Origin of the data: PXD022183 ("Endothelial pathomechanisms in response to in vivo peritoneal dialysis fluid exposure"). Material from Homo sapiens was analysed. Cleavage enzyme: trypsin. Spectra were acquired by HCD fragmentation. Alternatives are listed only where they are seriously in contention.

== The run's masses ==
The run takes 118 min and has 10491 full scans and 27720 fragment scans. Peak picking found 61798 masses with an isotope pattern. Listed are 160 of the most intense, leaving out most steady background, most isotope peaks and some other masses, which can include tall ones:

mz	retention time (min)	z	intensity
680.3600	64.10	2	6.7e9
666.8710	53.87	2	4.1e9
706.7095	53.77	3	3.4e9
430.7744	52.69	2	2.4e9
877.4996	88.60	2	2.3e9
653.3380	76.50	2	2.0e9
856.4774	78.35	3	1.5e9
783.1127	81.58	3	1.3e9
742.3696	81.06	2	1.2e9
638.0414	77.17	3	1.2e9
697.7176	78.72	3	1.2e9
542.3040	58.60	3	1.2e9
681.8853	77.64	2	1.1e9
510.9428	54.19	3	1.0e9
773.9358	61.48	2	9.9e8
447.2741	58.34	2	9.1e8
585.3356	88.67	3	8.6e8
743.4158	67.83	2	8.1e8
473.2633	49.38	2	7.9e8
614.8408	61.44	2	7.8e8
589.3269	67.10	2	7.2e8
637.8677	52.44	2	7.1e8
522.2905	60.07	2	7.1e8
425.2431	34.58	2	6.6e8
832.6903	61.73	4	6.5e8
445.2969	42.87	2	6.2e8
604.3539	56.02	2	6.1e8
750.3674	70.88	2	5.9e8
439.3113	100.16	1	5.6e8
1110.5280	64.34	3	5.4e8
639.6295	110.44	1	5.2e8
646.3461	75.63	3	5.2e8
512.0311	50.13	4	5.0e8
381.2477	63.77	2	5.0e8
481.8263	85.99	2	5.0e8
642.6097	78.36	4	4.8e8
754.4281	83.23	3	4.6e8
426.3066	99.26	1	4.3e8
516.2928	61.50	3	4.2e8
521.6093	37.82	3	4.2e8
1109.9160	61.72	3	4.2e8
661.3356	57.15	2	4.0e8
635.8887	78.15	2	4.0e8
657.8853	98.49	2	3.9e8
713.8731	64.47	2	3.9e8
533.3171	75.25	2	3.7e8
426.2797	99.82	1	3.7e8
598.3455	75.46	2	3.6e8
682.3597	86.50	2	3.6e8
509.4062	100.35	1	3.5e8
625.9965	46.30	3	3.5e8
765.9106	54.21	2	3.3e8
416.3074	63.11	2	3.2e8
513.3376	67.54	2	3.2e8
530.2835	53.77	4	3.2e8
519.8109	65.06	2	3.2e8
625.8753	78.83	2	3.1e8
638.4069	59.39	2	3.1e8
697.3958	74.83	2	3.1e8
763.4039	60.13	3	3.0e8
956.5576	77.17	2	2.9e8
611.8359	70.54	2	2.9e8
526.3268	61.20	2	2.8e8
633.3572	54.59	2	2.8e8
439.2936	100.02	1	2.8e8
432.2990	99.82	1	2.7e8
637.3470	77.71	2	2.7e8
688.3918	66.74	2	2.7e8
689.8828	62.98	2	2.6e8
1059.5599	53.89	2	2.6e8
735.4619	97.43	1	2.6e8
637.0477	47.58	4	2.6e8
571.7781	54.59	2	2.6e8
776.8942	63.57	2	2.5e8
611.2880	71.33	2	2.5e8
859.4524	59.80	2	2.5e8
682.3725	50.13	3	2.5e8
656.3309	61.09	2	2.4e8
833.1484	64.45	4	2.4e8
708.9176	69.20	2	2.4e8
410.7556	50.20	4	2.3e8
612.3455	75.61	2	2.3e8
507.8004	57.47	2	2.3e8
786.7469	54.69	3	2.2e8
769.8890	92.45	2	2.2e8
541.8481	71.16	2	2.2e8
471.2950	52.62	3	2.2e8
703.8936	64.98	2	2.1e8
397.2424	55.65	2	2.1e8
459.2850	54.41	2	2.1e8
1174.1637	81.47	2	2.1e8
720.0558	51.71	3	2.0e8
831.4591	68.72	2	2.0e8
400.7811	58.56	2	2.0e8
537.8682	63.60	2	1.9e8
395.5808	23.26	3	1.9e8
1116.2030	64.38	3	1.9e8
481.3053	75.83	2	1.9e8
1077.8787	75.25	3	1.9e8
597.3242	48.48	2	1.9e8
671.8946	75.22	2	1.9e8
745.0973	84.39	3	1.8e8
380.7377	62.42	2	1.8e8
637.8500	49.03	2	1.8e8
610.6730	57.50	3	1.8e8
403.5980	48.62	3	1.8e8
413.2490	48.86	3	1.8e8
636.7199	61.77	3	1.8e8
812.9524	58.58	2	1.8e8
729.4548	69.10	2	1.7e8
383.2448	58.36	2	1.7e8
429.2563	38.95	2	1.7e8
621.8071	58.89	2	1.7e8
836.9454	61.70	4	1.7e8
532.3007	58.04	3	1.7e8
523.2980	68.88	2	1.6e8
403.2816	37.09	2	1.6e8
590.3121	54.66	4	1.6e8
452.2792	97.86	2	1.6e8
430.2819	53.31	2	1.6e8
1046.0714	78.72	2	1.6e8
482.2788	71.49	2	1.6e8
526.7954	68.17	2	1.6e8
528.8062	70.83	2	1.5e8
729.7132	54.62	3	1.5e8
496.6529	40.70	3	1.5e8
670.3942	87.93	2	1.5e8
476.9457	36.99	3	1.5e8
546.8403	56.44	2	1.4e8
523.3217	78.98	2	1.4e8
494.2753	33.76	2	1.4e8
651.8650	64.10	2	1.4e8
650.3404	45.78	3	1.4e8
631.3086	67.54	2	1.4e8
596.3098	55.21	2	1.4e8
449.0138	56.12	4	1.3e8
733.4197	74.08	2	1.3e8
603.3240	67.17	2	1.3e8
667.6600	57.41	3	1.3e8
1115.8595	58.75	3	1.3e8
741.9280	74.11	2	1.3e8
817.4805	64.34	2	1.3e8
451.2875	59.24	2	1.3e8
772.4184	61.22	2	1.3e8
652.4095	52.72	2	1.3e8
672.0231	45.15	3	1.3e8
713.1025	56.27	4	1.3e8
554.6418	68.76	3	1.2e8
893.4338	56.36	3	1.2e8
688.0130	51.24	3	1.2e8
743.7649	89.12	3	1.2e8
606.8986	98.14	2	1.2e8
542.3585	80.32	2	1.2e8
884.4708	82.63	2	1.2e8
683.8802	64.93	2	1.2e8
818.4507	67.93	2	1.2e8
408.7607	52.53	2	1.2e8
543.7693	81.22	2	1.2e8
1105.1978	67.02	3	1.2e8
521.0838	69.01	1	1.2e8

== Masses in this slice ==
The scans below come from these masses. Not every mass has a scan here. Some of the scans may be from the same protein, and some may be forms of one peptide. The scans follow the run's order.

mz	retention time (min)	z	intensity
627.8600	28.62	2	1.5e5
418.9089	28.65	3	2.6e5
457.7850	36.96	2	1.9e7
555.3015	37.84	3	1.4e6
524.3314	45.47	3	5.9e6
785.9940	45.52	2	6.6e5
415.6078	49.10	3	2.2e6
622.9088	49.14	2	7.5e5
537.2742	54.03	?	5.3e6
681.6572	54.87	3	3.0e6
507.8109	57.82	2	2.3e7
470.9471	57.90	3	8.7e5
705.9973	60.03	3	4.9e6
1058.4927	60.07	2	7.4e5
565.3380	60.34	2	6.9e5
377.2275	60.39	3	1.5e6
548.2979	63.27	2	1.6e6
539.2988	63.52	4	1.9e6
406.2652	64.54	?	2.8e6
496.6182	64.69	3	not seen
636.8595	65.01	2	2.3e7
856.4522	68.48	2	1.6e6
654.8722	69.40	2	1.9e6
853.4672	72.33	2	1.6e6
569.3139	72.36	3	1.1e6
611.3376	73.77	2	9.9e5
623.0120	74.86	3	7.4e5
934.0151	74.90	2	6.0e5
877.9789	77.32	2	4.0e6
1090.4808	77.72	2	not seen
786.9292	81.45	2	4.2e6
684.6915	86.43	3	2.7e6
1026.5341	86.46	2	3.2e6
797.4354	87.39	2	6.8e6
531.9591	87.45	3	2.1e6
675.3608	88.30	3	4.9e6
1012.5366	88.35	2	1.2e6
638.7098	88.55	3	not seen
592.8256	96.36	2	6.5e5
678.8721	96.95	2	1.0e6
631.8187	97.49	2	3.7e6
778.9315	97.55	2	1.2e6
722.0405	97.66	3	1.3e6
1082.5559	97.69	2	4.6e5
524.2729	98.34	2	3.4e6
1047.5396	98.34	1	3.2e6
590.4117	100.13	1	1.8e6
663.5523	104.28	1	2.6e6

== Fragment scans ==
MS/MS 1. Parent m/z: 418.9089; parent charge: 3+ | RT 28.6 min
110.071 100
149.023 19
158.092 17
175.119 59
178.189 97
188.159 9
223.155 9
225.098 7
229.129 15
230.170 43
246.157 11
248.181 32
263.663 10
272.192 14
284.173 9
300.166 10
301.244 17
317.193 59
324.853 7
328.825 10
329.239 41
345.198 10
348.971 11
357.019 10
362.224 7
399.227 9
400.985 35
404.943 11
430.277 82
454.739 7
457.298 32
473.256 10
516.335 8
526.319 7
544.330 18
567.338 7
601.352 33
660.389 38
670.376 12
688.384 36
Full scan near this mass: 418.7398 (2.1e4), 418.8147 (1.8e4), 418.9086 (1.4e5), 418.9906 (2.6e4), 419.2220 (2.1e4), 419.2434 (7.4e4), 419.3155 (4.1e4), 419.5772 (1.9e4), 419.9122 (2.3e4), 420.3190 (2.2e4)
Annotated peaks: 175.119 -> y1 +R, 246.157 -> y2 +A, 317.193 -> y3 +A, 430.277 -> y4 +L, 567.338 -> y5 +H, 284.173 -> y5++, 329.239 -> b1 +(+229.16)-V, 457.298 -> b2 +Q, 544.330 -> b3 +S, 601.352 -> b4 +G, 688.384 -> b5 +S, 158.092 -> y1-NH3, 229.129 -> y2-NH3, 300.166 -> y3-NH3, 454.739 -> y9-H2O++, 526.319 -> b3-H2O, 670.376 -> b5-H2O, 301.244 -> a1, 516.335 -> a3, 660.389 -> a5, 225.098 -> SH internal, 110.071 -> imm H, 230.170 -> tag ion
Sequence: (+229.16)-VQSGSHLAAR
Confidence: 0.99

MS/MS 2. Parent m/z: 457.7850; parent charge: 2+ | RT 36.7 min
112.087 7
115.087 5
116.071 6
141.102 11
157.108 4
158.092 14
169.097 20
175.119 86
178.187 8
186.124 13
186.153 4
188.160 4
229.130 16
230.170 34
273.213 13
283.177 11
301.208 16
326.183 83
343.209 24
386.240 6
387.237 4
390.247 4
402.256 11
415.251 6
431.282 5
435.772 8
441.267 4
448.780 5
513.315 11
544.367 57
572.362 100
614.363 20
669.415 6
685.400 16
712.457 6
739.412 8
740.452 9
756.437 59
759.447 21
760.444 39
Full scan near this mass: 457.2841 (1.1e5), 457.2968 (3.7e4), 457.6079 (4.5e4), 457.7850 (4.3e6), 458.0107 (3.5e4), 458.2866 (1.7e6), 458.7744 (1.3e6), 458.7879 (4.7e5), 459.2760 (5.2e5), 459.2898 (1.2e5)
Annotated peaks: 175.119 -> y1 +R, 343.209 -> y3 +PA, 513.315 -> y5 +GI, 614.363 -> y6 +T, 301.208 -> b1 +(+229.16)-A, 402.256 -> b2 +T, 572.362 -> b4 +GI, 669.415 -> b5 +P, 740.452 -> b6 +A, 157.108 -> y1-H2O, 158.092 -> y1-NH3, 229.130 -> y2-NH3, 326.183 -> y3-NH3, 441.267 -> b3-H2O, 273.213 -> a1, 431.282 -> a3, 544.367 -> a4, 712.457 -> a6, 448.780 -> precursor-H2O++, 141.102 -> PA-CO internal, 169.097 -> PA internal, 112.087 -> imm R-NH3, 230.170 -> tag ion
Sequence: (+229.16)-ATGIPAR
Confidence: 0.95

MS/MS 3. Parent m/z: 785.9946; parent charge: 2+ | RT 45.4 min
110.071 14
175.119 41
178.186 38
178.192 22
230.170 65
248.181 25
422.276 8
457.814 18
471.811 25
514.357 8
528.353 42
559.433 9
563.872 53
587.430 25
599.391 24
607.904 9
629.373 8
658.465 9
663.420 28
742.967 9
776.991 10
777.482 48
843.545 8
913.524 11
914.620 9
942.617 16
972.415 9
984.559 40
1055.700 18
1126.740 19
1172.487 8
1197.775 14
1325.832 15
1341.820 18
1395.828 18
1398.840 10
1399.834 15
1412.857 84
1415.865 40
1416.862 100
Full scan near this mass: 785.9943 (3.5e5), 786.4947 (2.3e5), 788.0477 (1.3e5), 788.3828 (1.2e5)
Annotated peaks: 175.119 -> y1 +R, 629.373 -> y6, 913.524 -> y9 +QGV, 984.559 -> y10 +A, 587.430 -> b1 +(+229.16)-K(+229.16), 658.465 -> b2 +A, 843.545 -> b4 +QG, 942.617 -> b5 +V, 471.811 -> b5++, 1055.700 -> b6 +L, 528.353 -> b6++, 1126.740 -> b7 +A, 563.872 -> b7++, 1197.775 -> b8 +A, 599.391 -> b8++, 1325.832 -> b9 +Q, 663.420 -> b9++, 559.433 -> a1, 914.620 -> a5, 776.991 -> precursor-H2O++, 777.482 -> precursor-NH3++, 230.170 -> tag ion
Sequence: (+229.16)-K(+229.16)AQGVLAAQAR
Confidence: 0.99

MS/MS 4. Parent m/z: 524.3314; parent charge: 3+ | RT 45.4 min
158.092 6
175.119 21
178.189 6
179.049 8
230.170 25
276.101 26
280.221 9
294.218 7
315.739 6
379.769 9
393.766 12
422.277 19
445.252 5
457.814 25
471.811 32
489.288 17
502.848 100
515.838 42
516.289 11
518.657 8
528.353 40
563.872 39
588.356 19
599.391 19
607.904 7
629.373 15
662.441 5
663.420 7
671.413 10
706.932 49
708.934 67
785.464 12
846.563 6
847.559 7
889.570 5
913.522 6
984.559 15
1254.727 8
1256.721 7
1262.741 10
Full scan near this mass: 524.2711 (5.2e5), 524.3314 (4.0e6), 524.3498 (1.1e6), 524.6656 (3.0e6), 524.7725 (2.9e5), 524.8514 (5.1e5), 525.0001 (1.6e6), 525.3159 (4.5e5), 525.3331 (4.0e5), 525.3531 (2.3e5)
The same neutral mass as scan 3, in a different charge state and at about the same time. Recurring here: scan 3's b6++, b7++, b8++, b9++, y1, y6, y9 and y10.
Annotated peaks: 175.119 -> y1 +R, 445.252 -> y4 +AQA, 516.289 -> y5 +A, 629.373 -> y6 +L, 785.464 -> y8 +GV, 913.522 -> y9 +Q, 984.559 -> y10 +A, 294.218 -> b1++ +(+229.16)-K(+229.16), 393.766 -> b3++ +AQ, 422.277 -> b4++ +G, 471.811 -> b5++ +V, 528.353 -> b6++ +L, 563.872 -> b7++ +A, 599.391 -> b8++ +A, 663.420 -> b9++ +Q, 158.092 -> y1-NH3, 518.657 -> precursor-NH3+++, 230.170 -> tag ion
Sequence: (+229.16)-K(+229.16)AQGVLAAQAR
Confidence: 0.99

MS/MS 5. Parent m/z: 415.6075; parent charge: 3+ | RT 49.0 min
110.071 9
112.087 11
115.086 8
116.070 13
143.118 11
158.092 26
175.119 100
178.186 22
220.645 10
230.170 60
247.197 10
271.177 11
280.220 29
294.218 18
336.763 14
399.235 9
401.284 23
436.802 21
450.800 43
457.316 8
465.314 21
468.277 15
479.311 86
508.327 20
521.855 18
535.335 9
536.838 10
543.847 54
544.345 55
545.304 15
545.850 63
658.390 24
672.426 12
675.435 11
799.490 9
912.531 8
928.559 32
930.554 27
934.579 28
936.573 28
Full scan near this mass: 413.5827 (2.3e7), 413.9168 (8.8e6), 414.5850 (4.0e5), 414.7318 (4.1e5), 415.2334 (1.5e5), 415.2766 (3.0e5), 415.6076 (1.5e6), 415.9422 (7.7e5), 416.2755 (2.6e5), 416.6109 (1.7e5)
Annotated peaks: 175.119 -> y1 +R, 545.304 -> y5, 658.390 -> y6 +L, 294.218 -> b1++ +(+229.16)-K(+229.16), 450.800 -> b4++ +LEA, 479.311 -> b5++ +G, 158.092 -> y1-NH3, 271.177 -> y2-NH3, 399.235 -> y4-NH3, 112.087 -> imm R-NH3, 230.170 -> tag ion
Sequence: (+229.16)-K(+229.16)LEAGIR
Confidence: 0.99

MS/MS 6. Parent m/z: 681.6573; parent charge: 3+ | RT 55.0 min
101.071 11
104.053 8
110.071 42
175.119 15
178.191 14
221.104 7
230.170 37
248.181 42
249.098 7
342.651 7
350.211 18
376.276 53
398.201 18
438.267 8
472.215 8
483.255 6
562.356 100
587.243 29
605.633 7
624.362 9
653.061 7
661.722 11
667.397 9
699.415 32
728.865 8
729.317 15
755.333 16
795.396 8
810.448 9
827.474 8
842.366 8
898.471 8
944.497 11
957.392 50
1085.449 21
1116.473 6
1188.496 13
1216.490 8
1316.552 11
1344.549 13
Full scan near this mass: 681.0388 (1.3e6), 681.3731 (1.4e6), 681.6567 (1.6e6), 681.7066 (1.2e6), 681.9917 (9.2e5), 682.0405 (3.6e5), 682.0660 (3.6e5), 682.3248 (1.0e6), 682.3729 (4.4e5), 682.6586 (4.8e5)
Annotated peaks: 376.276 -> y1 +K(+229.16), 562.356 -> y2 +W, 699.415 -> y3 +H, 350.211 -> y3++, 827.474 -> y4 +Q, 728.865 -> y10++, 605.633 -> y13+++ +SRD, 472.215 -> b4, 587.243 -> b5 +D, 342.651 -> b6++ +P, 755.333 -> b7 +A, 842.366 -> b8 +S, 957.392 -> b9 +D, 1085.449 -> b10 +Q, 1216.490 -> b11 +M, 1344.549 -> b12 +Q, 810.448 -> y4-NH3, 1188.496 -> a11, 1316.552 -> a12, 101.071 -> imm Q, 104.053 -> imm M, 110.071 -> imm H, 230.170 -> tag ion
Sequence: (+42.01)-ADSRDPASDQMQHWK(+229.16)
Confidence: 0.99

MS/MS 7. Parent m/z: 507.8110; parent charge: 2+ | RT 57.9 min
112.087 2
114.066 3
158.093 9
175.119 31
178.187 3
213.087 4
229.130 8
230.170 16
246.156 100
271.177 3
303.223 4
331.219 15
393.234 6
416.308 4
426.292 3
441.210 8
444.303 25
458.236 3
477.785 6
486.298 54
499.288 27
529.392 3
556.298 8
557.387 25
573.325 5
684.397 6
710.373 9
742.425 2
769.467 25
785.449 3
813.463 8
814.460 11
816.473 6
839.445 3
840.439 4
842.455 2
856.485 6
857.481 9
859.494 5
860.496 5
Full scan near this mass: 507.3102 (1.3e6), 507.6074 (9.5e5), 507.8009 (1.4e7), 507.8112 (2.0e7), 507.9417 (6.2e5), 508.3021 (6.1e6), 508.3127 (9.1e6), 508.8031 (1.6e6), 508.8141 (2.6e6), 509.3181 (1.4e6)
Annotated peaks: 175.119 -> y1 +R, 246.156 -> y2 +A, 458.236 -> y4 +PD, 331.219 -> b1 +(+229.16)-T, 444.303 -> b2 +I, 557.387 -> b3 +L, 769.467 -> b5 +PD, 158.093 -> y1-NH3, 229.130 -> y2-NH3, 441.210 -> y4-NH3, 426.292 -> b2-H2O, 303.223 -> a1, 416.308 -> a2, 529.392 -> a3, 213.087 -> PD internal, 112.087 -> imm R-NH3, 230.170 -> tag ion
Sequence: (+229.16)-TILPDAR
Confidence: 0.98

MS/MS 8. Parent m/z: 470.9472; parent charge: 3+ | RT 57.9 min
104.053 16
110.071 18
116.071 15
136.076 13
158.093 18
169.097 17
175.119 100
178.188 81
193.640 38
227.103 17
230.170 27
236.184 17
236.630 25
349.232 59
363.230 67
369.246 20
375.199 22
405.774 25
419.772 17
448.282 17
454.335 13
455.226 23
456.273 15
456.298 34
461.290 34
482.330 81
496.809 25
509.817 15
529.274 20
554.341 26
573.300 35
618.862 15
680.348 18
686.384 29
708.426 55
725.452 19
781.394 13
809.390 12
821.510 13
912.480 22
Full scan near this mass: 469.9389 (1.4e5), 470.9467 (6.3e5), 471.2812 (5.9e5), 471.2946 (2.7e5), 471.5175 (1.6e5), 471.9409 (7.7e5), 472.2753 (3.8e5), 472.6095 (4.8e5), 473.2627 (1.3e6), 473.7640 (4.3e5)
Annotated peaks: 175.119 -> y1 +R, 375.199 -> y3 +AE, 236.630 -> y4++ +P, 573.300 -> y5 +T, 686.384 -> y6 +L, 912.480 -> y8 +PE, 193.640 -> b1++ +(+229.16)-R, 725.452 -> b4 +LPE, 363.230 -> b4++, 419.772 -> b5++ +L, 554.341 -> b8++ +TPA, 618.862 -> b9++ +E, 158.093 -> y1-NH3, 455.226 -> y4-NH3, 482.330 -> b2-NH3, 708.426 -> b4-NH3, 821.510 -> b5-NH3, 461.290 -> b6-H2O++, 509.817 -> b7-H2O++, 169.097 -> PA internal, 227.103 -> PE internal, 230.170 -> tag ion
Sequence: (+229.16)-RLPELTPAER
Confidence: 0.99

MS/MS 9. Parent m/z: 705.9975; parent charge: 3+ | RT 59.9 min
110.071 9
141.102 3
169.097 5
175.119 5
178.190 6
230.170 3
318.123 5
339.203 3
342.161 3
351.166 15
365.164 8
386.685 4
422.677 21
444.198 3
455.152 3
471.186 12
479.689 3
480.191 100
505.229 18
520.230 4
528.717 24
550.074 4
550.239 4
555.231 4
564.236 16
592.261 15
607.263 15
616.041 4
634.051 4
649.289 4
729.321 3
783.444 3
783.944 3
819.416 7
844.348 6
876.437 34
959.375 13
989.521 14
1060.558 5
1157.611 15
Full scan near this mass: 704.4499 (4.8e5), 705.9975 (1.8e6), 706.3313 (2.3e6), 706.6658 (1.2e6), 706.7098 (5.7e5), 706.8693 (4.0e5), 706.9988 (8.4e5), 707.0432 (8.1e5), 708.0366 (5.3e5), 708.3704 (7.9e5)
Annotated peaks: 175.119 -> y1 +R, 520.230 -> y4 +GQC(+57.02), 607.263 -> y5 +S, 819.416 -> y7 +LV, 876.437 -> y8 +G, 989.521 -> y9 +L, 1060.558 -> y10 +A, 1157.611 -> y11 +P, 505.229 -> b2 +(+229.16)-C(+57.02)D, 592.261 -> b3 +S, 729.321 -> b4 +H, 365.164 -> b4++, 844.348 -> b5 +D, 422.677 -> b5++, 959.375 -> b6 +D, 480.191 -> b6++, 528.717 -> b7++ +P, 564.236 -> b8++ +A, 649.289 -> b10++ +LG, 318.123 -> y2-NH3, 471.186 -> b6-H2O++, 555.231 -> b8-H2O++, 141.102 -> PA-CO internal, 169.097 -> PA internal, 339.203 -> PALG internal, 455.152 -> DSHD internal, 110.071 -> imm H, 230.170 -> tag ion
Sequence: (+229.16)-C(+57.02)DSHDDPALGLVSGQC(+57.02)R
Confidence: 0.99

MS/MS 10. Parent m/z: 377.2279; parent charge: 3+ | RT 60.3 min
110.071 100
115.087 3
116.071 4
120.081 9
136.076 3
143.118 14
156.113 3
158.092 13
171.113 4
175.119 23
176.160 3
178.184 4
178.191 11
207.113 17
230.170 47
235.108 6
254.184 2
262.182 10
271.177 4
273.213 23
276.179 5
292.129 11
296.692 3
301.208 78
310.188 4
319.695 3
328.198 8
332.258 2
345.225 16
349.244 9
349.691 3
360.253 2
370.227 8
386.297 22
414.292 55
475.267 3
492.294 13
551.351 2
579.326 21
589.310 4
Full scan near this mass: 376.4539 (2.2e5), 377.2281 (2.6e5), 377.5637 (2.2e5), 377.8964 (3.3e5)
Annotated peaks: 175.119 -> y1 +R, 345.225 -> y3 +GI, 492.294 -> y4 +F, 579.326 -> y5 +S, 301.208 -> b1 +(+229.16)-A, 414.292 -> b2 +L, 551.351 -> b3 +H, 276.179 -> b3++, 319.695 -> b4++ +S, 158.092 -> y1-NH3, 271.177 -> y2-NH3, 328.198 -> y3-NH3, 475.267 -> y4-NH3, 349.691 -> y6-H2O++, 273.213 -> a1, 386.297 -> a2, 143.118 -> GI-CO internal, 171.113 -> GI internal, 207.113 -> SF-CO internal, 235.108 -> SF internal, 292.129 -> SFG internal, 110.071 -> imm H, 120.081 -> imm F, 230.170 -> tag ion
Sequence: (+229.16)-ALHSFGIR
Confidence: 0.99

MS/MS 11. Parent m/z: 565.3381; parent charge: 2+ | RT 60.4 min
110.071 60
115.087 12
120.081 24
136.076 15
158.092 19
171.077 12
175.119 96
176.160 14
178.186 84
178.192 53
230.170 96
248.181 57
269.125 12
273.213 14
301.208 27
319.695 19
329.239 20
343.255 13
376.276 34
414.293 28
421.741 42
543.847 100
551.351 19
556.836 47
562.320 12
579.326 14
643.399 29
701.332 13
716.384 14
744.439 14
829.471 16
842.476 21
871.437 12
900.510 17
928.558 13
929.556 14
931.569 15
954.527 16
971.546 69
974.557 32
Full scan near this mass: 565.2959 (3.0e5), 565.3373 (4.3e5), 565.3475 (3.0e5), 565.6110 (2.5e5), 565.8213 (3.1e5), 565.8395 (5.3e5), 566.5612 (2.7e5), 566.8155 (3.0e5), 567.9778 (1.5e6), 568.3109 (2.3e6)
Same neutral mass as scan 10, at another charge and at about the same time. Shared peaks include that scan's b1, b2, b3, b4++, y1 and y5.
Annotated peaks: 175.119 -> y1 +R, 579.326 -> y5, 716.384 -> y6 +H, 829.471 -> y7 +L, 301.208 -> b1 +(+229.16)-A, 414.293 -> b2 +L, 551.351 -> b3 +H, 319.695 -> b4++ +S, 842.476 -> b6 +FG, 421.741 -> b6++, 158.092 -> y1-NH3, 273.213 -> a1, 110.071 -> imm H, 120.081 -> imm F, 230.170 -> tag ion
Sequence: (+229.16)-ALHSFGIR
Confidence: 0.99

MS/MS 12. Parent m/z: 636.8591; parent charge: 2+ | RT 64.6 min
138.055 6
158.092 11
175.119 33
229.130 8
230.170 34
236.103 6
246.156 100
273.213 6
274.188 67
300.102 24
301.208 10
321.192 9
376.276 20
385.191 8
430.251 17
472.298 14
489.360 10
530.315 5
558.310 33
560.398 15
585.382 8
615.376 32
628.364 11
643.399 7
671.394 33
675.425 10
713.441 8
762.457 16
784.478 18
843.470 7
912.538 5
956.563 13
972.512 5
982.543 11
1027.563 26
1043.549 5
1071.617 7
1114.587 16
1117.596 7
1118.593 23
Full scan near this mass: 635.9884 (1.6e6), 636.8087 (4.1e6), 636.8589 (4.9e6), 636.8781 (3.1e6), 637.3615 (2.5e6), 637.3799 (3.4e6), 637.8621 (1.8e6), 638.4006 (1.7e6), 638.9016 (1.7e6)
Annotated peaks: 175.119 -> y1 +R, 246.156 -> y2 +A, 843.470 -> y7, 972.512 -> y8 +E, 301.208 -> b1 +(+229.16)-A, 430.251 -> b2 +E, 558.310 -> b3 +Q, 671.394 -> b4 +L, 784.478 -> b5 +L, 912.538 -> b6 +Q, 1027.563 -> b7 +D, 158.092 -> y1-NH3, 229.130 -> y2-NH3, 273.213 -> a1, 530.315 -> a3, 643.399 -> a4, 230.170 -> tag ion
Sequence: (+229.16)-AEQLLQDAR
Confidence: 0.99

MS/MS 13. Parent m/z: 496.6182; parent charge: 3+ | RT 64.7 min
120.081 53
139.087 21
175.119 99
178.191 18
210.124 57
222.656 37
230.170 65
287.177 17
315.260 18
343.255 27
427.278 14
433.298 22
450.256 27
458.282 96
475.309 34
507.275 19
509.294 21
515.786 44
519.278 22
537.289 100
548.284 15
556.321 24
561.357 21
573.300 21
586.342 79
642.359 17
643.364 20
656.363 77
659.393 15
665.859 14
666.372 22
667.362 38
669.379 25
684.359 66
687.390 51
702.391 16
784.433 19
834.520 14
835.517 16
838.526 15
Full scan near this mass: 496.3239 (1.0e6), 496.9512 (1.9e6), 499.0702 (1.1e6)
Annotated peaks: 175.119 -> y1 +R, 222.656 -> y3++ +LR, 287.177 -> y4++ +E, 702.391 -> y5 +E, 515.786 -> y8++ +QTV, 573.300 -> y9++ +D, 343.255 -> b1 +(+229.16)-I, 458.282 -> b2 +D, 586.342 -> b3 +Q, 687.390 -> b4 +T, 427.278 -> y3-NH3, 556.321 -> y4-NH3, 784.433 -> y6-NH3, 507.275 -> y8-NH3++, 669.379 -> b4-H2O, 315.260 -> a1, 659.393 -> a4, 230.170 -> tag ion
Sequence: (+229.16)-IDQTVEELRR
Confidence: 0.99

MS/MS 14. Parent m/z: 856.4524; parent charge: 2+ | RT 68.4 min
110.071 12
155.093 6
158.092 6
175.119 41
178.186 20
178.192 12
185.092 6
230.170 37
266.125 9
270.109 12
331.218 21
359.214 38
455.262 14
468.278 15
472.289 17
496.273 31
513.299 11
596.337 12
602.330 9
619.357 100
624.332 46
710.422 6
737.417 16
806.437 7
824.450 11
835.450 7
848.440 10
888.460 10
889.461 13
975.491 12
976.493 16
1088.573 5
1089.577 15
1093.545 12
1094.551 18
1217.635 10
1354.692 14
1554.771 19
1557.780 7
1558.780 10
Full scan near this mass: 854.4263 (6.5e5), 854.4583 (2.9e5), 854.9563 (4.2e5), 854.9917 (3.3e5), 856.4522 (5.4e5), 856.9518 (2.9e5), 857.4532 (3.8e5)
Annotated peaks: 175.119 -> y1 +R, 472.289 -> y4 +PSL, 619.357 -> y5 +F, 888.460 -> y8 +PGD, 975.491 -> y9 +S, 1088.573 -> y10 +I, 359.214 -> b1 +(+229.16)-E, 496.273 -> b2 +H, 624.332 -> b3 +Q, 737.417 -> b4 +I, 824.450 -> b5 +S, 1093.545 -> b8 +PGD, 158.092 -> y1-NH3, 455.262 -> y4-NH3, 602.330 -> y5-NH3, 806.437 -> b5-H2O, 331.218 -> a1, 468.278 -> a2, 596.337 -> a3, 185.092 -> SP internal, 266.125 -> HQ internal, 270.109 -> PGD internal, 110.071 -> imm H, 230.170 -> tag ion
Sequence: (+229.16)-EHQISPGDFPSLR
Confidence: 0.99

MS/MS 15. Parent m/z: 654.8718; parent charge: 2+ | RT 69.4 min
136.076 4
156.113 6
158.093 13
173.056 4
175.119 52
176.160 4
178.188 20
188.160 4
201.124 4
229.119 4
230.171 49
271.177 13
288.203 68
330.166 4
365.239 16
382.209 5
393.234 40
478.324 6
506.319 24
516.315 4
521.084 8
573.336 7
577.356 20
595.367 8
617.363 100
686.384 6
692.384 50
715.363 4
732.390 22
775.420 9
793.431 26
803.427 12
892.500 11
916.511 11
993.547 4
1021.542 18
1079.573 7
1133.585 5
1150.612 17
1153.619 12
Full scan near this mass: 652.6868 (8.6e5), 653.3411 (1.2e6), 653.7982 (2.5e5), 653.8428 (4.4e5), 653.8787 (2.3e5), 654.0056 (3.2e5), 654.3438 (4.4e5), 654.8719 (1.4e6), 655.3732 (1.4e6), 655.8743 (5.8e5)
Annotated peaks: 175.119 -> y1 +R, 288.203 -> y2 +L, 516.315 -> y4 +VE, 617.363 -> y5 +T, 732.390 -> y6 +N(+0.98), 803.427 -> y7 +A, 916.511 -> y8 +I, 393.234 -> b1 +(+229.16)-Y, 506.319 -> b2 +I, 577.356 -> b3 +A, 692.384 -> b4 +N(+0.98), 793.431 -> b5 +T, 892.500 -> b6 +V, 1021.542 -> b7 +E, 158.093 -> y1-NH3, 271.177 -> y2-NH3, 715.363 -> y6-NH3, 775.420 -> b5-H2O, 365.239 -> a1, 478.324 -> a2, 993.547 -> a7, 201.124 -> TV internal, 229.119 -> VE internal, 330.166 -> TVE internal, 136.076 -> imm Y, 230.171 -> tag ion
Sequence: (+229.16)-YIAN(+0.98)TVELR
Confidence: 0.99

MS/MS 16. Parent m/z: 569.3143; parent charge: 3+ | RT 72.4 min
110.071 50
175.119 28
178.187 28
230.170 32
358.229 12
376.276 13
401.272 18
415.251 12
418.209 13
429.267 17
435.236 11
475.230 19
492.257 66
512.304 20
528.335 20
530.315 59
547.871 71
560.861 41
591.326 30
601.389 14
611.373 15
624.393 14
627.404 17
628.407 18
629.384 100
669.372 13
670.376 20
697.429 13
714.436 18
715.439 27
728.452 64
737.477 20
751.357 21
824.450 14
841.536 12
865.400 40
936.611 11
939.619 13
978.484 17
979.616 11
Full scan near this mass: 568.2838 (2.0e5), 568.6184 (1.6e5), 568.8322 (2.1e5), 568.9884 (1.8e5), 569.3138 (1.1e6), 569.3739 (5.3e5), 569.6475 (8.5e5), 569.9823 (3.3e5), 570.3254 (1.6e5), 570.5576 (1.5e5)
Annotated peaks: 175.119 -> y1 +R, 435.236 -> y3 +PY, 492.257 -> y4 +G, 591.326 -> y5 +V, 751.357 -> y6 +C(+57.02), 865.400 -> y7 +N, 978.484 -> y8 +L, 358.229 -> b1 +(+229.16)-Q, 429.267 -> b2 +A, 530.315 -> b3 +T, 629.384 -> b4 +V, 728.452 -> b5 +V, 841.536 -> b6 +L, 418.209 -> y3-NH3, 475.230 -> y4-NH3, 512.304 -> b3-H2O, 611.373 -> b4-H2O, 401.272 -> a2, 601.389 -> a4, 230.170 -> tag ion
Sequence: (+229.16)-QATVVLNC(+57.02)VGPYR
Confidence: 0.99

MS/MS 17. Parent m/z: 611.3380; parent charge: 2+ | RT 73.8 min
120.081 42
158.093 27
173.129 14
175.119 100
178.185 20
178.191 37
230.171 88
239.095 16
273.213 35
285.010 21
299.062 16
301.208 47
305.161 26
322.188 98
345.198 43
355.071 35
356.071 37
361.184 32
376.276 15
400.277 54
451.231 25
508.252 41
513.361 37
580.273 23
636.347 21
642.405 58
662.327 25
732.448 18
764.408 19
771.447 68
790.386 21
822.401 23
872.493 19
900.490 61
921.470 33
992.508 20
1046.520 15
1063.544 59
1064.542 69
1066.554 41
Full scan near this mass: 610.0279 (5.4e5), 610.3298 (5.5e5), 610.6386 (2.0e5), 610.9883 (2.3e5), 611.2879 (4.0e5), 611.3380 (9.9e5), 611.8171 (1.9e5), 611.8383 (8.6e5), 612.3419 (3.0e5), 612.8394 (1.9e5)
Annotated peaks: 175.119 -> y1 +R, 322.188 -> y2 +F, 451.231 -> y3 +E, 580.273 -> y4 +E, 822.401 -> y6 +LE, 921.470 -> y7 +V, 301.208 -> b1 +(+229.16)-A, 400.277 -> b2 +V, 513.361 -> b3 +L, 642.405 -> b4 +E, 771.447 -> b5 +E, 900.490 -> b6 +E, 158.093 -> y1-NH3, 305.161 -> y2-NH3, 273.213 -> a1, 872.493 -> a6, 120.081 -> imm F, 230.171 -> tag ion
Sequence: (+229.16)-AVLEEEFR
Confidence: 0.99

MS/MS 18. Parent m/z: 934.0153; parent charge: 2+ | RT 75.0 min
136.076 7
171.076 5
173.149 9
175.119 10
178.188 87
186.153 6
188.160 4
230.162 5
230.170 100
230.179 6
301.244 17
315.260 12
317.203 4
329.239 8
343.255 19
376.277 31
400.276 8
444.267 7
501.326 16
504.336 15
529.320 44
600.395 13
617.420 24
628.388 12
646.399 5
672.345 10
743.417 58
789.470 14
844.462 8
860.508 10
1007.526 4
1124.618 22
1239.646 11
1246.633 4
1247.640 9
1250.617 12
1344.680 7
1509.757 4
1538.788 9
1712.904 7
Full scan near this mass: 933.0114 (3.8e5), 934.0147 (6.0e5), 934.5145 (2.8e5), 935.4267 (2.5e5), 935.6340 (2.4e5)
Annotated peaks: 376.277 -> y1 +K(+229.16), 504.336 -> y2 +Q, 617.420 -> y3 +L, 789.470 -> y5 +GD, 860.508 -> y6 +A, 1124.618 -> y8 +TY, 1239.646 -> y9 +N(+0.98), 343.255 -> b1 +(+229.16)-L, 400.276 -> b2 +G, 529.320 -> b3 +E, 628.388 -> b4 +V, 743.417 -> b5 +N(+0.98), 844.462 -> b6 +T, 1007.526 -> b7 +Y, 1250.617 -> b10 +AGD, 600.395 -> y3-NH3, 315.260 -> a1, 501.326 -> a3, 136.076 -> imm Y, 230.170 -> tag ion
Sequence: (+229.16)-LGEVN(+0.98)TYAGDLQK(+229.16)
Confidence: 0.99

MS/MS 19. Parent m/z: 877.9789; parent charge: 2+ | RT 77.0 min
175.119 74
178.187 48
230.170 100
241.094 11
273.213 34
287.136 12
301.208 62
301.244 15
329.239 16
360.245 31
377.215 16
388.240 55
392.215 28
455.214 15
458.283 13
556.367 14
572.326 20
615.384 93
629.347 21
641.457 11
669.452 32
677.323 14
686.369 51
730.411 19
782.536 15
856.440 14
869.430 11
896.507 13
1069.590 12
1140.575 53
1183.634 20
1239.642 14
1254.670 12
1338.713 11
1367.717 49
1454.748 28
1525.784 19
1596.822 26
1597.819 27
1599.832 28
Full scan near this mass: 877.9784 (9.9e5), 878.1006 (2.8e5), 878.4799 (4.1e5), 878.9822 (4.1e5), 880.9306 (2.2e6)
Annotated peaks: 175.119 -> y1 +R, 615.384 -> y5, 730.411 -> y6 +D, 1069.590 -> y9 +PLE, 1183.634 -> y11 +GG, 1254.670 -> y12 +A, 1367.717 -> y13 +P(+15.99), 1454.748 -> y14 +S, 301.208 -> b1 +(+229.16)-A, 388.240 -> b2 +S, 572.326 -> b4 +P(+15.99)A, 629.347 -> b5 +G, 686.369 -> b6 +G, 896.507 -> b8 +PL, 1140.575 -> b10 +ED, 1239.642 -> b11 +V, 1338.713 -> b12 +V, 287.136 -> y2-NH3, 273.213 -> a1, 360.245 -> a2, 455.214 -> PLED internal, 230.170 -> tag ion
Sequence: (+229.16)-ASP(+15.99)AGGPLEDVVIER
Confidence: 0.90

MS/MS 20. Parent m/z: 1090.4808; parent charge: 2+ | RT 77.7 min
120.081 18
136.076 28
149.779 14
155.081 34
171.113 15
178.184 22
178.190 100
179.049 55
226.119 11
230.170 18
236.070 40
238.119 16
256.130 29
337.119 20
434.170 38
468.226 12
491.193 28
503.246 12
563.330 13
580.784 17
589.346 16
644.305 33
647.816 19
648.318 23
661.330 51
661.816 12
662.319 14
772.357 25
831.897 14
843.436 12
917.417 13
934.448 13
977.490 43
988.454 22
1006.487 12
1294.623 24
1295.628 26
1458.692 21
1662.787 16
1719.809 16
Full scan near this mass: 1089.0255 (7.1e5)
Annotated peaks: 179.049 -> y1 +C(+57.02), 236.070 -> y2 +G, 337.119 -> y3 +T, 434.170 -> y4 +P, 491.193 -> y5 +G, 661.330 -> b3 +(+229.16)-RC(+57.02)D, 934.448 -> b5 +LC(+57.02), 661.816 -> b9++, 644.305 -> b3-NH3, 917.417 -> b5-NH3, 988.454 -> b6-NH3, 226.119 -> APG internal, 238.119 -> GPT-H2O internal, 256.130 -> GPT internal, 120.081 -> imm F, 136.076 -> imm Y, 230.170 -> tag ion, 662.319 -> b9++ isotope
Sequence: (+229.16)-RC(+57.02)DLC(+57.02)APGYYGFGPTGC(+57.02)
Confidence: 0.99

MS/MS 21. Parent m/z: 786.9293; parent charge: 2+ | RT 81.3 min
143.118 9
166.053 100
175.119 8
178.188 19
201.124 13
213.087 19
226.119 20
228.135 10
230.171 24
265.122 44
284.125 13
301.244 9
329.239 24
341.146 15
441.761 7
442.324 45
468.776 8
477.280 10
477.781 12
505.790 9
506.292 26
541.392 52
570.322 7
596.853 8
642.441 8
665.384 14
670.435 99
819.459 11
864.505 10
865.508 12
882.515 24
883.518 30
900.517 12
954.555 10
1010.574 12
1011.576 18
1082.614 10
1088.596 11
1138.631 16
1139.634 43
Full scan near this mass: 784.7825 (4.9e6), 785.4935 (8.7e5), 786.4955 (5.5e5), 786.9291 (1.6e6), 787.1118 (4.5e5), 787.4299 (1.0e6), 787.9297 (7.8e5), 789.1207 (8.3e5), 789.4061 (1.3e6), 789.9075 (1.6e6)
Annotated peaks: 166.053 -> y1 +M(+15.99), 265.122 -> y2 +V, 329.239 -> b1 +(+229.16)-V, 442.324 -> b2 +L, 541.392 -> b3 +V, 670.435 -> b4 +E, 882.515 -> b6 +PD, 1010.574 -> b8 +AG, 1138.631 -> b10 +AG, 201.124 -> y2-CH4SO, 864.505 -> b6-H2O, 301.244 -> a1, 642.441 -> a4, 213.087 -> PD internal, 228.135 -> AGV internal, 284.125 -> PDA internal, 341.146 -> PDAG internal, 230.171 -> tag ion
Sequence: (+229.16)-VLVEPDAGAGVAVM(+15.99)
Confidence: 0.99

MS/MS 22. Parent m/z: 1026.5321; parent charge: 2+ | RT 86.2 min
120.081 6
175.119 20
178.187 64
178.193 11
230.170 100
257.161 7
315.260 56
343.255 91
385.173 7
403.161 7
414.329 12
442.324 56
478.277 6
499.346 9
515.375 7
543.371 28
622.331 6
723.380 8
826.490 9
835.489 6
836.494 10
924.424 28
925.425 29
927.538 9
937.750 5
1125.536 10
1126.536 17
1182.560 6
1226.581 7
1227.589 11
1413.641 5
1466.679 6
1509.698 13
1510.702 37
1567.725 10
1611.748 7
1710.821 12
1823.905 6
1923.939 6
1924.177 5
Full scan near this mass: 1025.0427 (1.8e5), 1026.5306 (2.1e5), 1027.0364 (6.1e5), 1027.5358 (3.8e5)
Annotated peaks: 175.119 -> y1 +R, 478.277 -> y4 +GFV, 622.331 -> y6 +GS, 723.380 -> y7 +T, 1125.536 -> y10 +PSW(+31.99), 1226.581 -> y11 +T, 1509.698 -> y14 +PGE, 343.255 -> b1 +(+229.16)-L, 442.324 -> b2 +V, 543.371 -> b3 +T, 826.490 -> b6 +PGE, 927.538 -> b7 +T, 257.161 -> y2-NH3, 924.424 -> y8-NH3, 315.260 -> a1, 414.329 -> a2, 515.375 -> a3, 385.173 -> TPGE internal, 403.161 -> PSW(+31.99) internal, 120.081 -> imm F, 230.170 -> tag ion, 925.425 -> y8-NH3 isotope
Sequence: (+229.16)-LVTPGETPSW(+31.99)TGSGFVR
Confidence: 0.90

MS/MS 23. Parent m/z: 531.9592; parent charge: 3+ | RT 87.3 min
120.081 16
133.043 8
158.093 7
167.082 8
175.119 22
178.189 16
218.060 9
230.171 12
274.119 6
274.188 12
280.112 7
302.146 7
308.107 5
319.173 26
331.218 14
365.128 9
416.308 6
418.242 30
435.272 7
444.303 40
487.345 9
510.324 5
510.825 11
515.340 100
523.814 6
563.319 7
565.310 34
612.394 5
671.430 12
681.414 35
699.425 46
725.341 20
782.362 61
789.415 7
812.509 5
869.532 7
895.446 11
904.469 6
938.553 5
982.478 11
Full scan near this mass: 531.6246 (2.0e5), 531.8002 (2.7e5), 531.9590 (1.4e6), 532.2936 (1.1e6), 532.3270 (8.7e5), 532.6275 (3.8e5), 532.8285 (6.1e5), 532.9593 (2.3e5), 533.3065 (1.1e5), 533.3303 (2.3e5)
Annotated peaks: 175.119 -> y1 +R, 319.173 -> y3 +GS, 418.242 -> y4 +V, 565.310 -> y5 +F, 725.341 -> y6 +C(+57.02), 782.362 -> y7 +G, 895.446 -> y8 +L, 982.478 -> y9 +S, 331.218 -> b1 +(+229.16)-T, 444.303 -> b2 +L, 515.340 -> b3 +A, 612.394 -> b4 +P, 699.425 -> b5 +S, 812.509 -> b6 +L, 869.532 -> b7 +G, 158.093 -> y1-NH3, 302.146 -> y3-NH3, 681.414 -> b5-H2O, 416.308 -> a2, 487.345 -> a3, 671.430 -> a5, 218.060 -> GC(+57.02) internal, 280.112 -> C(+57.02)F-CO internal, 308.107 -> C(+57.02)F internal, 365.128 -> GC(+57.02)F internal, 120.081 -> imm F, 133.043 -> imm C(cam), 230.171 -> tag ion
Sequence: (+229.16)-TLAPSLGC(+57.02)FVGSR
Confidence: 0.99

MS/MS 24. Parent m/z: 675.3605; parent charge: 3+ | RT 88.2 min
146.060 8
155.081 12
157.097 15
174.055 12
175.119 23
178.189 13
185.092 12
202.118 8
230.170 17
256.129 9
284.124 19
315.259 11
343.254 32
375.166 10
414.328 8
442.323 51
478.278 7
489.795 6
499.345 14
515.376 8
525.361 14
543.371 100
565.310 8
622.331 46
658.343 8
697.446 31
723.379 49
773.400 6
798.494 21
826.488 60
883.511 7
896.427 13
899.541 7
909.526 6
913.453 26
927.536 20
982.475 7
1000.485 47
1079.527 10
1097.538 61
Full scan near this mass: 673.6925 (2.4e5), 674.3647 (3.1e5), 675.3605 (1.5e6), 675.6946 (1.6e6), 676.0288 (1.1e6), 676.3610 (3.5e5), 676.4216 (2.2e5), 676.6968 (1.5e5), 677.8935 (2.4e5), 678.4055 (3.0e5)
Relative to scan 22, this peptide measures about 27.99 Da lighter. Recurring here: scan 22's b2, b3, b6, b7, y1, y4, y6 and y7. Shifted by that mass: scan 22's y10 to 1097.538.
Annotated peaks: 175.119 -> y1 +R, 478.278 -> y4 +GFV, 565.310 -> y5 +S, 622.331 -> y6 +G, 723.379 -> y7 +T, 913.453 -> y8 +W(+3.99), 1000.485 -> y9 +S, 1097.538 -> y10 +P, 343.254 -> b1 +(+229.16)-L, 442.323 -> b2 +V, 543.371 -> b3 +T, 697.446 -> b5 +PG, 826.488 -> b6 +E, 927.536 -> b7 +T, 896.427 -> y8-NH3, 982.475 -> y9-H2O, 1079.527 -> y10-H2O, 525.361 -> b3-H2O, 909.526 -> b7-H2O, 315.259 -> a1, 414.328 -> a2, 515.376 -> a3, 798.494 -> a6, 899.541 -> a7, 155.081 -> PG internal, 157.097 -> PS-CO internal, 185.092 -> PS internal, 256.129 -> TPG internal, 284.124 -> PGE internal, 375.166 -> PSW(+3.99) internal, 230.170 -> tag ion
Sequence: (+229.16)-LVTPGETPSW(+3.99)TGSGFVR
Confidence: 0.90

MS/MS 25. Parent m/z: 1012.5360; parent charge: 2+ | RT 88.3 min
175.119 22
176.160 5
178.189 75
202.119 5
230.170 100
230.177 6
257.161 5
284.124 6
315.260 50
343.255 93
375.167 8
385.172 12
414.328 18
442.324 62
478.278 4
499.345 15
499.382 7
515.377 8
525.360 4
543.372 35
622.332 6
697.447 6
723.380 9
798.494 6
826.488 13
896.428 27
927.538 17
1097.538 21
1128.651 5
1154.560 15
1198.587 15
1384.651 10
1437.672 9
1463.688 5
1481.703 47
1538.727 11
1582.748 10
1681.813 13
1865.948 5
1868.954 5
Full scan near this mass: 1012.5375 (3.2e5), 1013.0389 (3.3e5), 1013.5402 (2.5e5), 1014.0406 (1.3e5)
Same neutral mass as scan 24, at another charge and at about the same time. Shared peaks include scan 24's b5, b6, b7, y1, y4, y6, y7 and y10.
Annotated peaks: 175.119 -> y1 +R, 478.278 -> y4 +GFV, 622.332 -> y6 +GS, 723.380 -> y7 +T, 1097.538 -> y10 +PSW(+3.99), 1198.587 -> y11 +T, 1384.651 -> y13 +GE, 1481.703 -> y14 +P, 1582.748 -> y15 +T, 1681.813 -> y16 +V, 343.255 -> b1 +(+229.16)-L, 442.324 -> b2 +V, 543.372 -> b3 +T, 697.447 -> b5 +PG, 826.488 -> b6 +E, 927.538 -> b7 +T, 257.161 -> y2-NH3, 896.428 -> y8-NH3, 1463.688 -> y14-H2O, 525.360 -> b3-H2O, 315.260 -> a1, 414.328 -> a2, 515.377 -> a3, 798.494 -> a6, 284.124 -> PGE internal, 375.167 -> PSW(+3.99) internal, 385.172 -> TPGE internal, 230.170 -> tag ion
Sequence: (+229.16)-LVTPGETPSW(+3.99)TGSGFVR
Confidence: 0.90

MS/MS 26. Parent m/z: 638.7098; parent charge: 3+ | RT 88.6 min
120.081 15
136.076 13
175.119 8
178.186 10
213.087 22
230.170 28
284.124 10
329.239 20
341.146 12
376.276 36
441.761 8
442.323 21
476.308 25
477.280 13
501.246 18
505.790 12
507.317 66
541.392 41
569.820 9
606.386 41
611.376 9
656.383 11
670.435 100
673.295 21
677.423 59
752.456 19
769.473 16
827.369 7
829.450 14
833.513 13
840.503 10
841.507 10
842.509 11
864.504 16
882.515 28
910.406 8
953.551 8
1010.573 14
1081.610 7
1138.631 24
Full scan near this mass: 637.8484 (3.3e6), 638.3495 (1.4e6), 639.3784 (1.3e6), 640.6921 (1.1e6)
Compared with scan 21, the neutral mass is about 341.26 Da heavier. Recurring here: scan 21's b1, b2, b3, b4, b6, b8 and b10. Shifted by that mass: scan 21's y1 to 507.317 (y2 here), y2 to 606.386 (y3 here).
Annotated peaks: 376.276 -> y1 +K(+229.16), 507.317 -> y2 +M, 606.386 -> y3 +V, 677.423 -> y4 +A, 833.513 -> y6 +GV, 329.239 -> b1 +(+229.16)-V, 442.323 -> b2 +L, 541.392 -> b3 +V, 670.435 -> b4 +E, 882.515 -> b6 +PD, 953.551 -> b7 +A, 1010.573 -> b8 +G, 1081.610 -> b9 +A, 1138.631 -> b10 +G, 864.504 -> b6-H2O, 213.087 -> PD internal, 284.124 -> PDA internal, 341.146 -> PDAG internal, 230.170 -> tag ion
Sequence: (+229.16)-VLVEPDAGAGVAVMK(+229.16)
Confidence: 0.99

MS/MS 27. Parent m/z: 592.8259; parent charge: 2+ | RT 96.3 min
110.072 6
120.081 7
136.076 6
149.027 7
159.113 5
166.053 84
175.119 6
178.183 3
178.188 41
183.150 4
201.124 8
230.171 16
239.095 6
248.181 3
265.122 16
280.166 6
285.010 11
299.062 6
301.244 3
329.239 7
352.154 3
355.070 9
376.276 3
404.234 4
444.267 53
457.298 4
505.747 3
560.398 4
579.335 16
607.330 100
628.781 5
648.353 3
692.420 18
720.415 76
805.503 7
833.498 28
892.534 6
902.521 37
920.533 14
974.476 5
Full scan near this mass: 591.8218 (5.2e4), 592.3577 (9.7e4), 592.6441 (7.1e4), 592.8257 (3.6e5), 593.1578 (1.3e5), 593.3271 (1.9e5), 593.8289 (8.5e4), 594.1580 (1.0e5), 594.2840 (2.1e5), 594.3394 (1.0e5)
Annotated peaks: 166.053 -> y1 +M(+15.99), 265.122 -> y2 +V, 352.154 -> y3 +S, 329.239 -> b1 +(+229.16)-V, 444.267 -> b2 +D, 607.330 -> b3 +Y, 720.415 -> b4 +I, 833.498 -> b5 +L, 920.533 -> b6 +S, 201.124 -> y2-CH4SO, 902.521 -> b6-H2O, 301.244 -> a1, 579.335 -> a3, 692.420 -> a4, 805.503 -> a5, 892.534 -> a6, 136.076 -> imm Y, 230.171 -> tag ion
Sequence: (+229.16)-VDYILSVM(+15.99)
Confidence: 0.99

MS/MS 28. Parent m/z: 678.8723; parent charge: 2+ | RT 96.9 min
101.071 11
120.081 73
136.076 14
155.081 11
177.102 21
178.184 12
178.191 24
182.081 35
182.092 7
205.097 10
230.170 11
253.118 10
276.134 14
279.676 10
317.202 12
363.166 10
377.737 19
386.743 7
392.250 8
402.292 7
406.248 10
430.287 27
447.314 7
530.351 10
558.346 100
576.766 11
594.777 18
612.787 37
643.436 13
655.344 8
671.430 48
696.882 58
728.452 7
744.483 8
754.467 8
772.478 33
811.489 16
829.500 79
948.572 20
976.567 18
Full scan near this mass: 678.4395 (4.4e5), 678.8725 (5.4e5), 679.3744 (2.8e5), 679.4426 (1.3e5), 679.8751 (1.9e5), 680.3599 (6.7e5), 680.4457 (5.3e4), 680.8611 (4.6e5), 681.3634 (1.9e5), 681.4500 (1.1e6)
Annotated peaks: 182.081 -> y1 +Y, 253.118 -> y2 +A, 317.202 -> b1 +(+229.16)-S, 430.287 -> b2 +L, 558.346 -> b3 +Q, 671.430 -> b4 +L, 772.478 -> b5 +T, 829.500 -> b6 +G, 976.567 -> b7 +F, 363.166 -> y3-H2O, 754.467 -> b5-H2O, 811.489 -> b6-H2O, 402.292 -> a2, 530.351 -> a3, 643.436 -> a4, 744.483 -> a5, 948.572 -> a7, 177.102 -> GF-CO internal, 205.097 -> GF internal, 276.134 -> FQ internal, 101.071 -> imm Q, 120.081 -> imm F, 136.076 -> imm Y, 230.170 -> tag ion
Sequence: (+229.16)-SLQLTGFQAY
Confidence: 0.99

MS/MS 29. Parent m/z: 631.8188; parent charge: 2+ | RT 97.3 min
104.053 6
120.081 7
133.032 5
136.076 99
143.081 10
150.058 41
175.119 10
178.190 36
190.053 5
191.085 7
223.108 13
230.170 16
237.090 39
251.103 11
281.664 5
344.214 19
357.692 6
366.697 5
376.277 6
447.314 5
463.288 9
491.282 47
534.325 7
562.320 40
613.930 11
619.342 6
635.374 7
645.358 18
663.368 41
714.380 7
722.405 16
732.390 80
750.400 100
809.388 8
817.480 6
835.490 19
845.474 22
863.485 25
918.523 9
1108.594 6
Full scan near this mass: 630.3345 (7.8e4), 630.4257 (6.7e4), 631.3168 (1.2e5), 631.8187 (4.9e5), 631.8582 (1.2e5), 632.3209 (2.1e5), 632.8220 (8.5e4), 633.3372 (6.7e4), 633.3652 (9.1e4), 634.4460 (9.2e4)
Annotated peaks: 150.058 -> y1 +M, 237.090 -> y2 +S, 344.214 -> b1 +(+229.16)-N, 491.282 -> b2 +F, 562.320 -> b3 +A, 663.368 -> b4 +T, 750.400 -> b5 +S, 863.485 -> b6 +L, 645.358 -> b4-H2O, 732.390 -> b5-H2O, 845.474 -> b6-H2O, 463.288 -> a2, 534.325 -> a3, 635.374 -> a4, 722.405 -> a5, 835.490 -> a6, 223.108 -> YS-CO internal, 251.103 -> YS internal, 104.053 -> imm M, 120.081 -> imm F, 136.076 -> imm Y, 230.170 -> tag ion
Sequence: (+229.16)-NFATSLYSM
Confidence: 0.99

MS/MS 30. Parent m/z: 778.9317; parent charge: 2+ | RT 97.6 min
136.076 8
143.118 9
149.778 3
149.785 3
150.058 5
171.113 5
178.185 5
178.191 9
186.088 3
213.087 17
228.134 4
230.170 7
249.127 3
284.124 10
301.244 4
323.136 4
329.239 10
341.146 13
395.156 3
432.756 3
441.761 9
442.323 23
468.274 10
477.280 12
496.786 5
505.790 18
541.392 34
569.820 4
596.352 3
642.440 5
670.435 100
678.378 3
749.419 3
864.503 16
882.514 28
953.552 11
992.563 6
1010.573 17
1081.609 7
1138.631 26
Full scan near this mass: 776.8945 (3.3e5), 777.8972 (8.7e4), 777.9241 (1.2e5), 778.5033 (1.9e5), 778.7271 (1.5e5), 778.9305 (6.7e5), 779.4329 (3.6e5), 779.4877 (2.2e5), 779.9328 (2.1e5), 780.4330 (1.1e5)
Relative to scan 21, the neutral mass is about 16.00 Da lighter. Recurring here: scan 21's b1, b2, b3, b4, b6, b8 and b10. Moved by the same mass: that scan's y1 to 150.058, y2 to 249.127.
Annotated peaks: 150.058 -> y1 +M, 249.127 -> y2 +V, 329.239 -> b1 +(+229.16)-V, 442.323 -> b2 +L, 541.392 -> b3 +V, 670.435 -> b4 +E, 882.514 -> b6 +PD, 953.552 -> b7 +A, 1010.573 -> b8 +G, 1081.609 -> b9 +A, 1138.631 -> b10 +G, 864.503 -> b6-H2O, 992.563 -> b8-H2O, 301.244 -> a1, 642.440 -> a4, 143.118 -> VA-CO internal, 171.113 -> VA internal, 186.088 -> GAG internal, 213.087 -> PD internal, 228.134 -> AGV internal, 284.124 -> PDA internal, 341.146 -> PDAG internal, 230.170 -> tag ion
Sequence: (+229.16)-VLVEPDAGAGVAVM
Confidence: 0.99

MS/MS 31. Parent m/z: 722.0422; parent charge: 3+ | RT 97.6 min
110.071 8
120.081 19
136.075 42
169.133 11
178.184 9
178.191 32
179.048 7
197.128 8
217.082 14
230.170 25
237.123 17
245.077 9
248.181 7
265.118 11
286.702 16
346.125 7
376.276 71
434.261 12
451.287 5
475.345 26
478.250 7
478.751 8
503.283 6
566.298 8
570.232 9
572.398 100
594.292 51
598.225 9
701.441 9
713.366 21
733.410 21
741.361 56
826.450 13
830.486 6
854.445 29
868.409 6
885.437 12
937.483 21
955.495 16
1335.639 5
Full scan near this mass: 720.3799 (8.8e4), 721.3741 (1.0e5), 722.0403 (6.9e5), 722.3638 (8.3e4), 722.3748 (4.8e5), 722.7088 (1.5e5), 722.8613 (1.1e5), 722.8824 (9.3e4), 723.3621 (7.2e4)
Annotated peaks: 376.276 -> y1 +K(+229.16), 475.345 -> y2 +V, 572.398 -> y3 +P, 286.702 -> y3++, 701.441 -> y4 +E, 830.486 -> y5 +E, 434.261 -> b2 +(+229.16)-GF, 594.292 -> b3 +C(+57.02), 741.361 -> b4 +F, 854.445 -> b5 +I, 955.495 -> b6 +T, 937.483 -> b6-H2O, 566.298 -> a3, 713.366 -> a4, 826.450 -> a5, 169.133 -> PV-CO internal, 197.128 -> PV internal, 217.082 -> TD internal, 237.123 -> TY-CO internal, 245.077 -> DE internal, 265.118 -> TY internal, 346.125 -> TDE internal, 120.081 -> imm F, 136.075 -> imm Y, 230.170 -> tag ion
Sequence: (+229.16)-GFC(+57.02)FITYTDEEPVK(+229.16)
Confidence: 0.99

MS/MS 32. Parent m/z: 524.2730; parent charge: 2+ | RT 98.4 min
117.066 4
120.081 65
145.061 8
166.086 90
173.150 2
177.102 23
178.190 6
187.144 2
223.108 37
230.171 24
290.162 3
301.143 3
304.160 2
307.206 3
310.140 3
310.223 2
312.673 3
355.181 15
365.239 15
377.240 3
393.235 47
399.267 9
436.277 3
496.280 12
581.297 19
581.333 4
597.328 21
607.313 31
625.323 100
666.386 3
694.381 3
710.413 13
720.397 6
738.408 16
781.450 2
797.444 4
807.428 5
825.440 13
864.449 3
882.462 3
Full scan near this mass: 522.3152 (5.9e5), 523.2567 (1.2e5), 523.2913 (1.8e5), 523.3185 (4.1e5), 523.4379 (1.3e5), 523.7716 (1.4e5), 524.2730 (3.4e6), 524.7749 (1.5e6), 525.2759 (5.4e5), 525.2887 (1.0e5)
Annotated peaks: 166.086 -> y1 +F, 223.108 -> y2 +G, 310.140 -> y3 +S, 393.235 -> b1 +(+229.16)-Y, 625.323 -> b3 +MT, 738.408 -> b4 +I, 825.440 -> b5 +S, 882.462 -> b6 +G, 607.313 -> b3-H2O, 720.397 -> b4-H2O, 807.428 -> b5-H2O, 864.449 -> b6-H2O, 365.239 -> a1, 496.280 -> a2, 597.328 -> a3, 710.413 -> a4, 797.444 -> a5, 117.066 -> SG-CO internal, 145.061 -> SG internal, 120.081 -> imm F, 230.171 -> tag ion
Sequence: (+229.16)-YMTISGF
Confidence: 0.95

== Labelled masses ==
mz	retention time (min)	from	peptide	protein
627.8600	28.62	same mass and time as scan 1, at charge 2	(+229.16)-VQSGSHLAAR	CAT
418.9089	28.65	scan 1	(+229.16)-VQSGSHLAAR	CAT
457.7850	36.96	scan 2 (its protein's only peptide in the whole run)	(+229.16)-ATGIPAR	IGKV3D-11 (or a close relative) (rests on one peptide)
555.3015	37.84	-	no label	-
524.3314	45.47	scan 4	(+229.16)-K(+229.16)AQGVLAAQAR	LAMB2
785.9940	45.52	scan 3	(+229.16)-K(+229.16)AQGVLAAQAR	LAMB2
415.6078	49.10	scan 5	(+229.16)-K(+229.16)LEAGIR	DHX9
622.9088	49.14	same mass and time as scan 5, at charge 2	(+229.16)-K(+229.16)LEAGIR	DHX9
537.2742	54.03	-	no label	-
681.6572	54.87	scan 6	(+42.01)-ADSRDPASDQMQHWK(+229.16)	CAT
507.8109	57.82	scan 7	(+229.16)-TILPDAR	LAMP1
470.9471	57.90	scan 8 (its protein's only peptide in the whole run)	(+229.16)-RLPELTPAER	GALT (rests on one peptide)
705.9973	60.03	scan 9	(+229.16)-C(+57.02)DSHDDPALGLVSGQC(+57.02)R	LAMB2
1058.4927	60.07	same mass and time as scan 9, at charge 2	(+229.16)-C(+57.02)DSHDDPALGLVSGQC(+57.02)R	LAMB2
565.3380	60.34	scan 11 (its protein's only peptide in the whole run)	(+229.16)-ALHSFGIR	TBCEL (rests on one peptide)
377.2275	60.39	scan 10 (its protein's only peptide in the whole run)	(+229.16)-ALHSFGIR	TBCEL (rests on one peptide)
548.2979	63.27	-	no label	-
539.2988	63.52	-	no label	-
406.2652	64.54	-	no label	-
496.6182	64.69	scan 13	(+229.16)-IDQTVEELRR	APOA4
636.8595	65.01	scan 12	(+229.16)-AEQLLQDAR	LAMB2
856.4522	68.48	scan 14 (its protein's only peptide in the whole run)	(+229.16)-EHQISPGDFPSLR	EHD1 (rests on one peptide)
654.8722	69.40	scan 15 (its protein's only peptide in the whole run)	(+229.16)-YIAN(+0.98)TVELR	RPN2 (rests on one peptide)
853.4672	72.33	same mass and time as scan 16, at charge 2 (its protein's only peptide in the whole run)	(+229.16)-QATVVLNC(+57.02)VGPYR	SCCPDH (rests on one peptide)
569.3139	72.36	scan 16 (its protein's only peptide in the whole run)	(+229.16)-QATVVLNC(+57.02)VGPYR	SCCPDH (rests on one peptide)
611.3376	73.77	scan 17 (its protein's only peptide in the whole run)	(+229.16)-AVLEEEFR	ROGDI (rests on one peptide)
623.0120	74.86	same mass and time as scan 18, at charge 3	(+229.16)-LGEVN(+0.98)TYAGDLQK(+229.16)	APOA4
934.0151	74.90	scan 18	(+229.16)-LGEVN(+0.98)TYAGDLQK(+229.16)	APOA4
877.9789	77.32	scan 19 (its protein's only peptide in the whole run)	(+229.16)-ASP(+15.99)AGGPLEDVVIER	FKBP10 (rests on one peptide)
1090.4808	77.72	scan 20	(+229.16)-RC(+57.02)DLC(+57.02)APGYYGFGPTGC(+57.02)	LAMB2
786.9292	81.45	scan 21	(+229.16)-VLVEPDAGAGVAVM(+15.99)	ECI1
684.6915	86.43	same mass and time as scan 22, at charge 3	(+229.16)-LVTPGETPSW(+31.99)TGSGFVR	LAMB2
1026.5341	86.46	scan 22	(+229.16)-LVTPGETPSW(+31.99)TGSGFVR	LAMB2
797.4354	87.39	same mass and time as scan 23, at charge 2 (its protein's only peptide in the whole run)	(+229.16)-TLAPSLGC(+57.02)FVGSR	TSPO (rests on one peptide)
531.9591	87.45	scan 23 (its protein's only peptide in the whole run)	(+229.16)-TLAPSLGC(+57.02)FVGSR	TSPO (rests on one peptide)
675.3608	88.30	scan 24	(+229.16)-LVTPGETPSW(+3.99)TGSGFVR	LAMB2
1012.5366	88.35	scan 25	(+229.16)-LVTPGETPSW(+3.99)TGSGFVR	LAMB2
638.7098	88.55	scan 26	(+229.16)-VLVEPDAGAGVAVMK(+229.16)	ECI1
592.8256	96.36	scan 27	(+229.16)-VDYILSVM(+15.99)	GNAS
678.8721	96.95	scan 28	(+229.16)-SLQLTGFQAY	VPS11
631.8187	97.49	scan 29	(+229.16)-NFATSLYSM	ANXA5
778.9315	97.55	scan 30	(+229.16)-VLVEPDAGAGVAVM	ECI1
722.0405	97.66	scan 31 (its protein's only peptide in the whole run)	(+229.16)-GFC(+57.02)FITYTDEEPVK(+229.16)	HNRNPDL (rests on one peptide)
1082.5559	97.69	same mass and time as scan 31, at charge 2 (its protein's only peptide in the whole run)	(+229.16)-GFC(+57.02)FITYTDEEPVK(+229.16)	HNRNPDL (rests on one peptide)
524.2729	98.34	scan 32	(+229.16)-YMTISGF	ANXA5
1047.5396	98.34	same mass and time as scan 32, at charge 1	(+229.16)-YMTISGF	ANXA5
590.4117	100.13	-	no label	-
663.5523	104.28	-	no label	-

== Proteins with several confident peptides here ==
- Scans 1 and 6: 2 peptides of Catalase (CAT, P04040). These scans cover residues 2-16 and 513-522 of its 527 residues.
- Scans 3, 4, 9, 12, 20, 22, 24 and 25: 5 peptides of Laminin subunit beta-2 (LAMB2, P55268). These scans cover residues 423-439, 585-601, 812-828, 1583-1591 and 1720-1730 of its 1798 residues.
- Scans 13 and 18: 2 peptides of Apolipoprotein A-IV (APOA4, P06727). These scans cover residues 66-78 and 212-221 of its 396 residues.
- Scans 21, 26 and 30: 2 peptides of Enoyl-CoA delta isomerase 1, mitochondrial (ECI1, P42126). These scans cover residues 47-61 of its 302 residues.
- Scans 29 and 32: 2 peptides of Annexin A5 (ANXA5, P08758). These scans cover residues 213-219 and 291-299 of its 320 residues.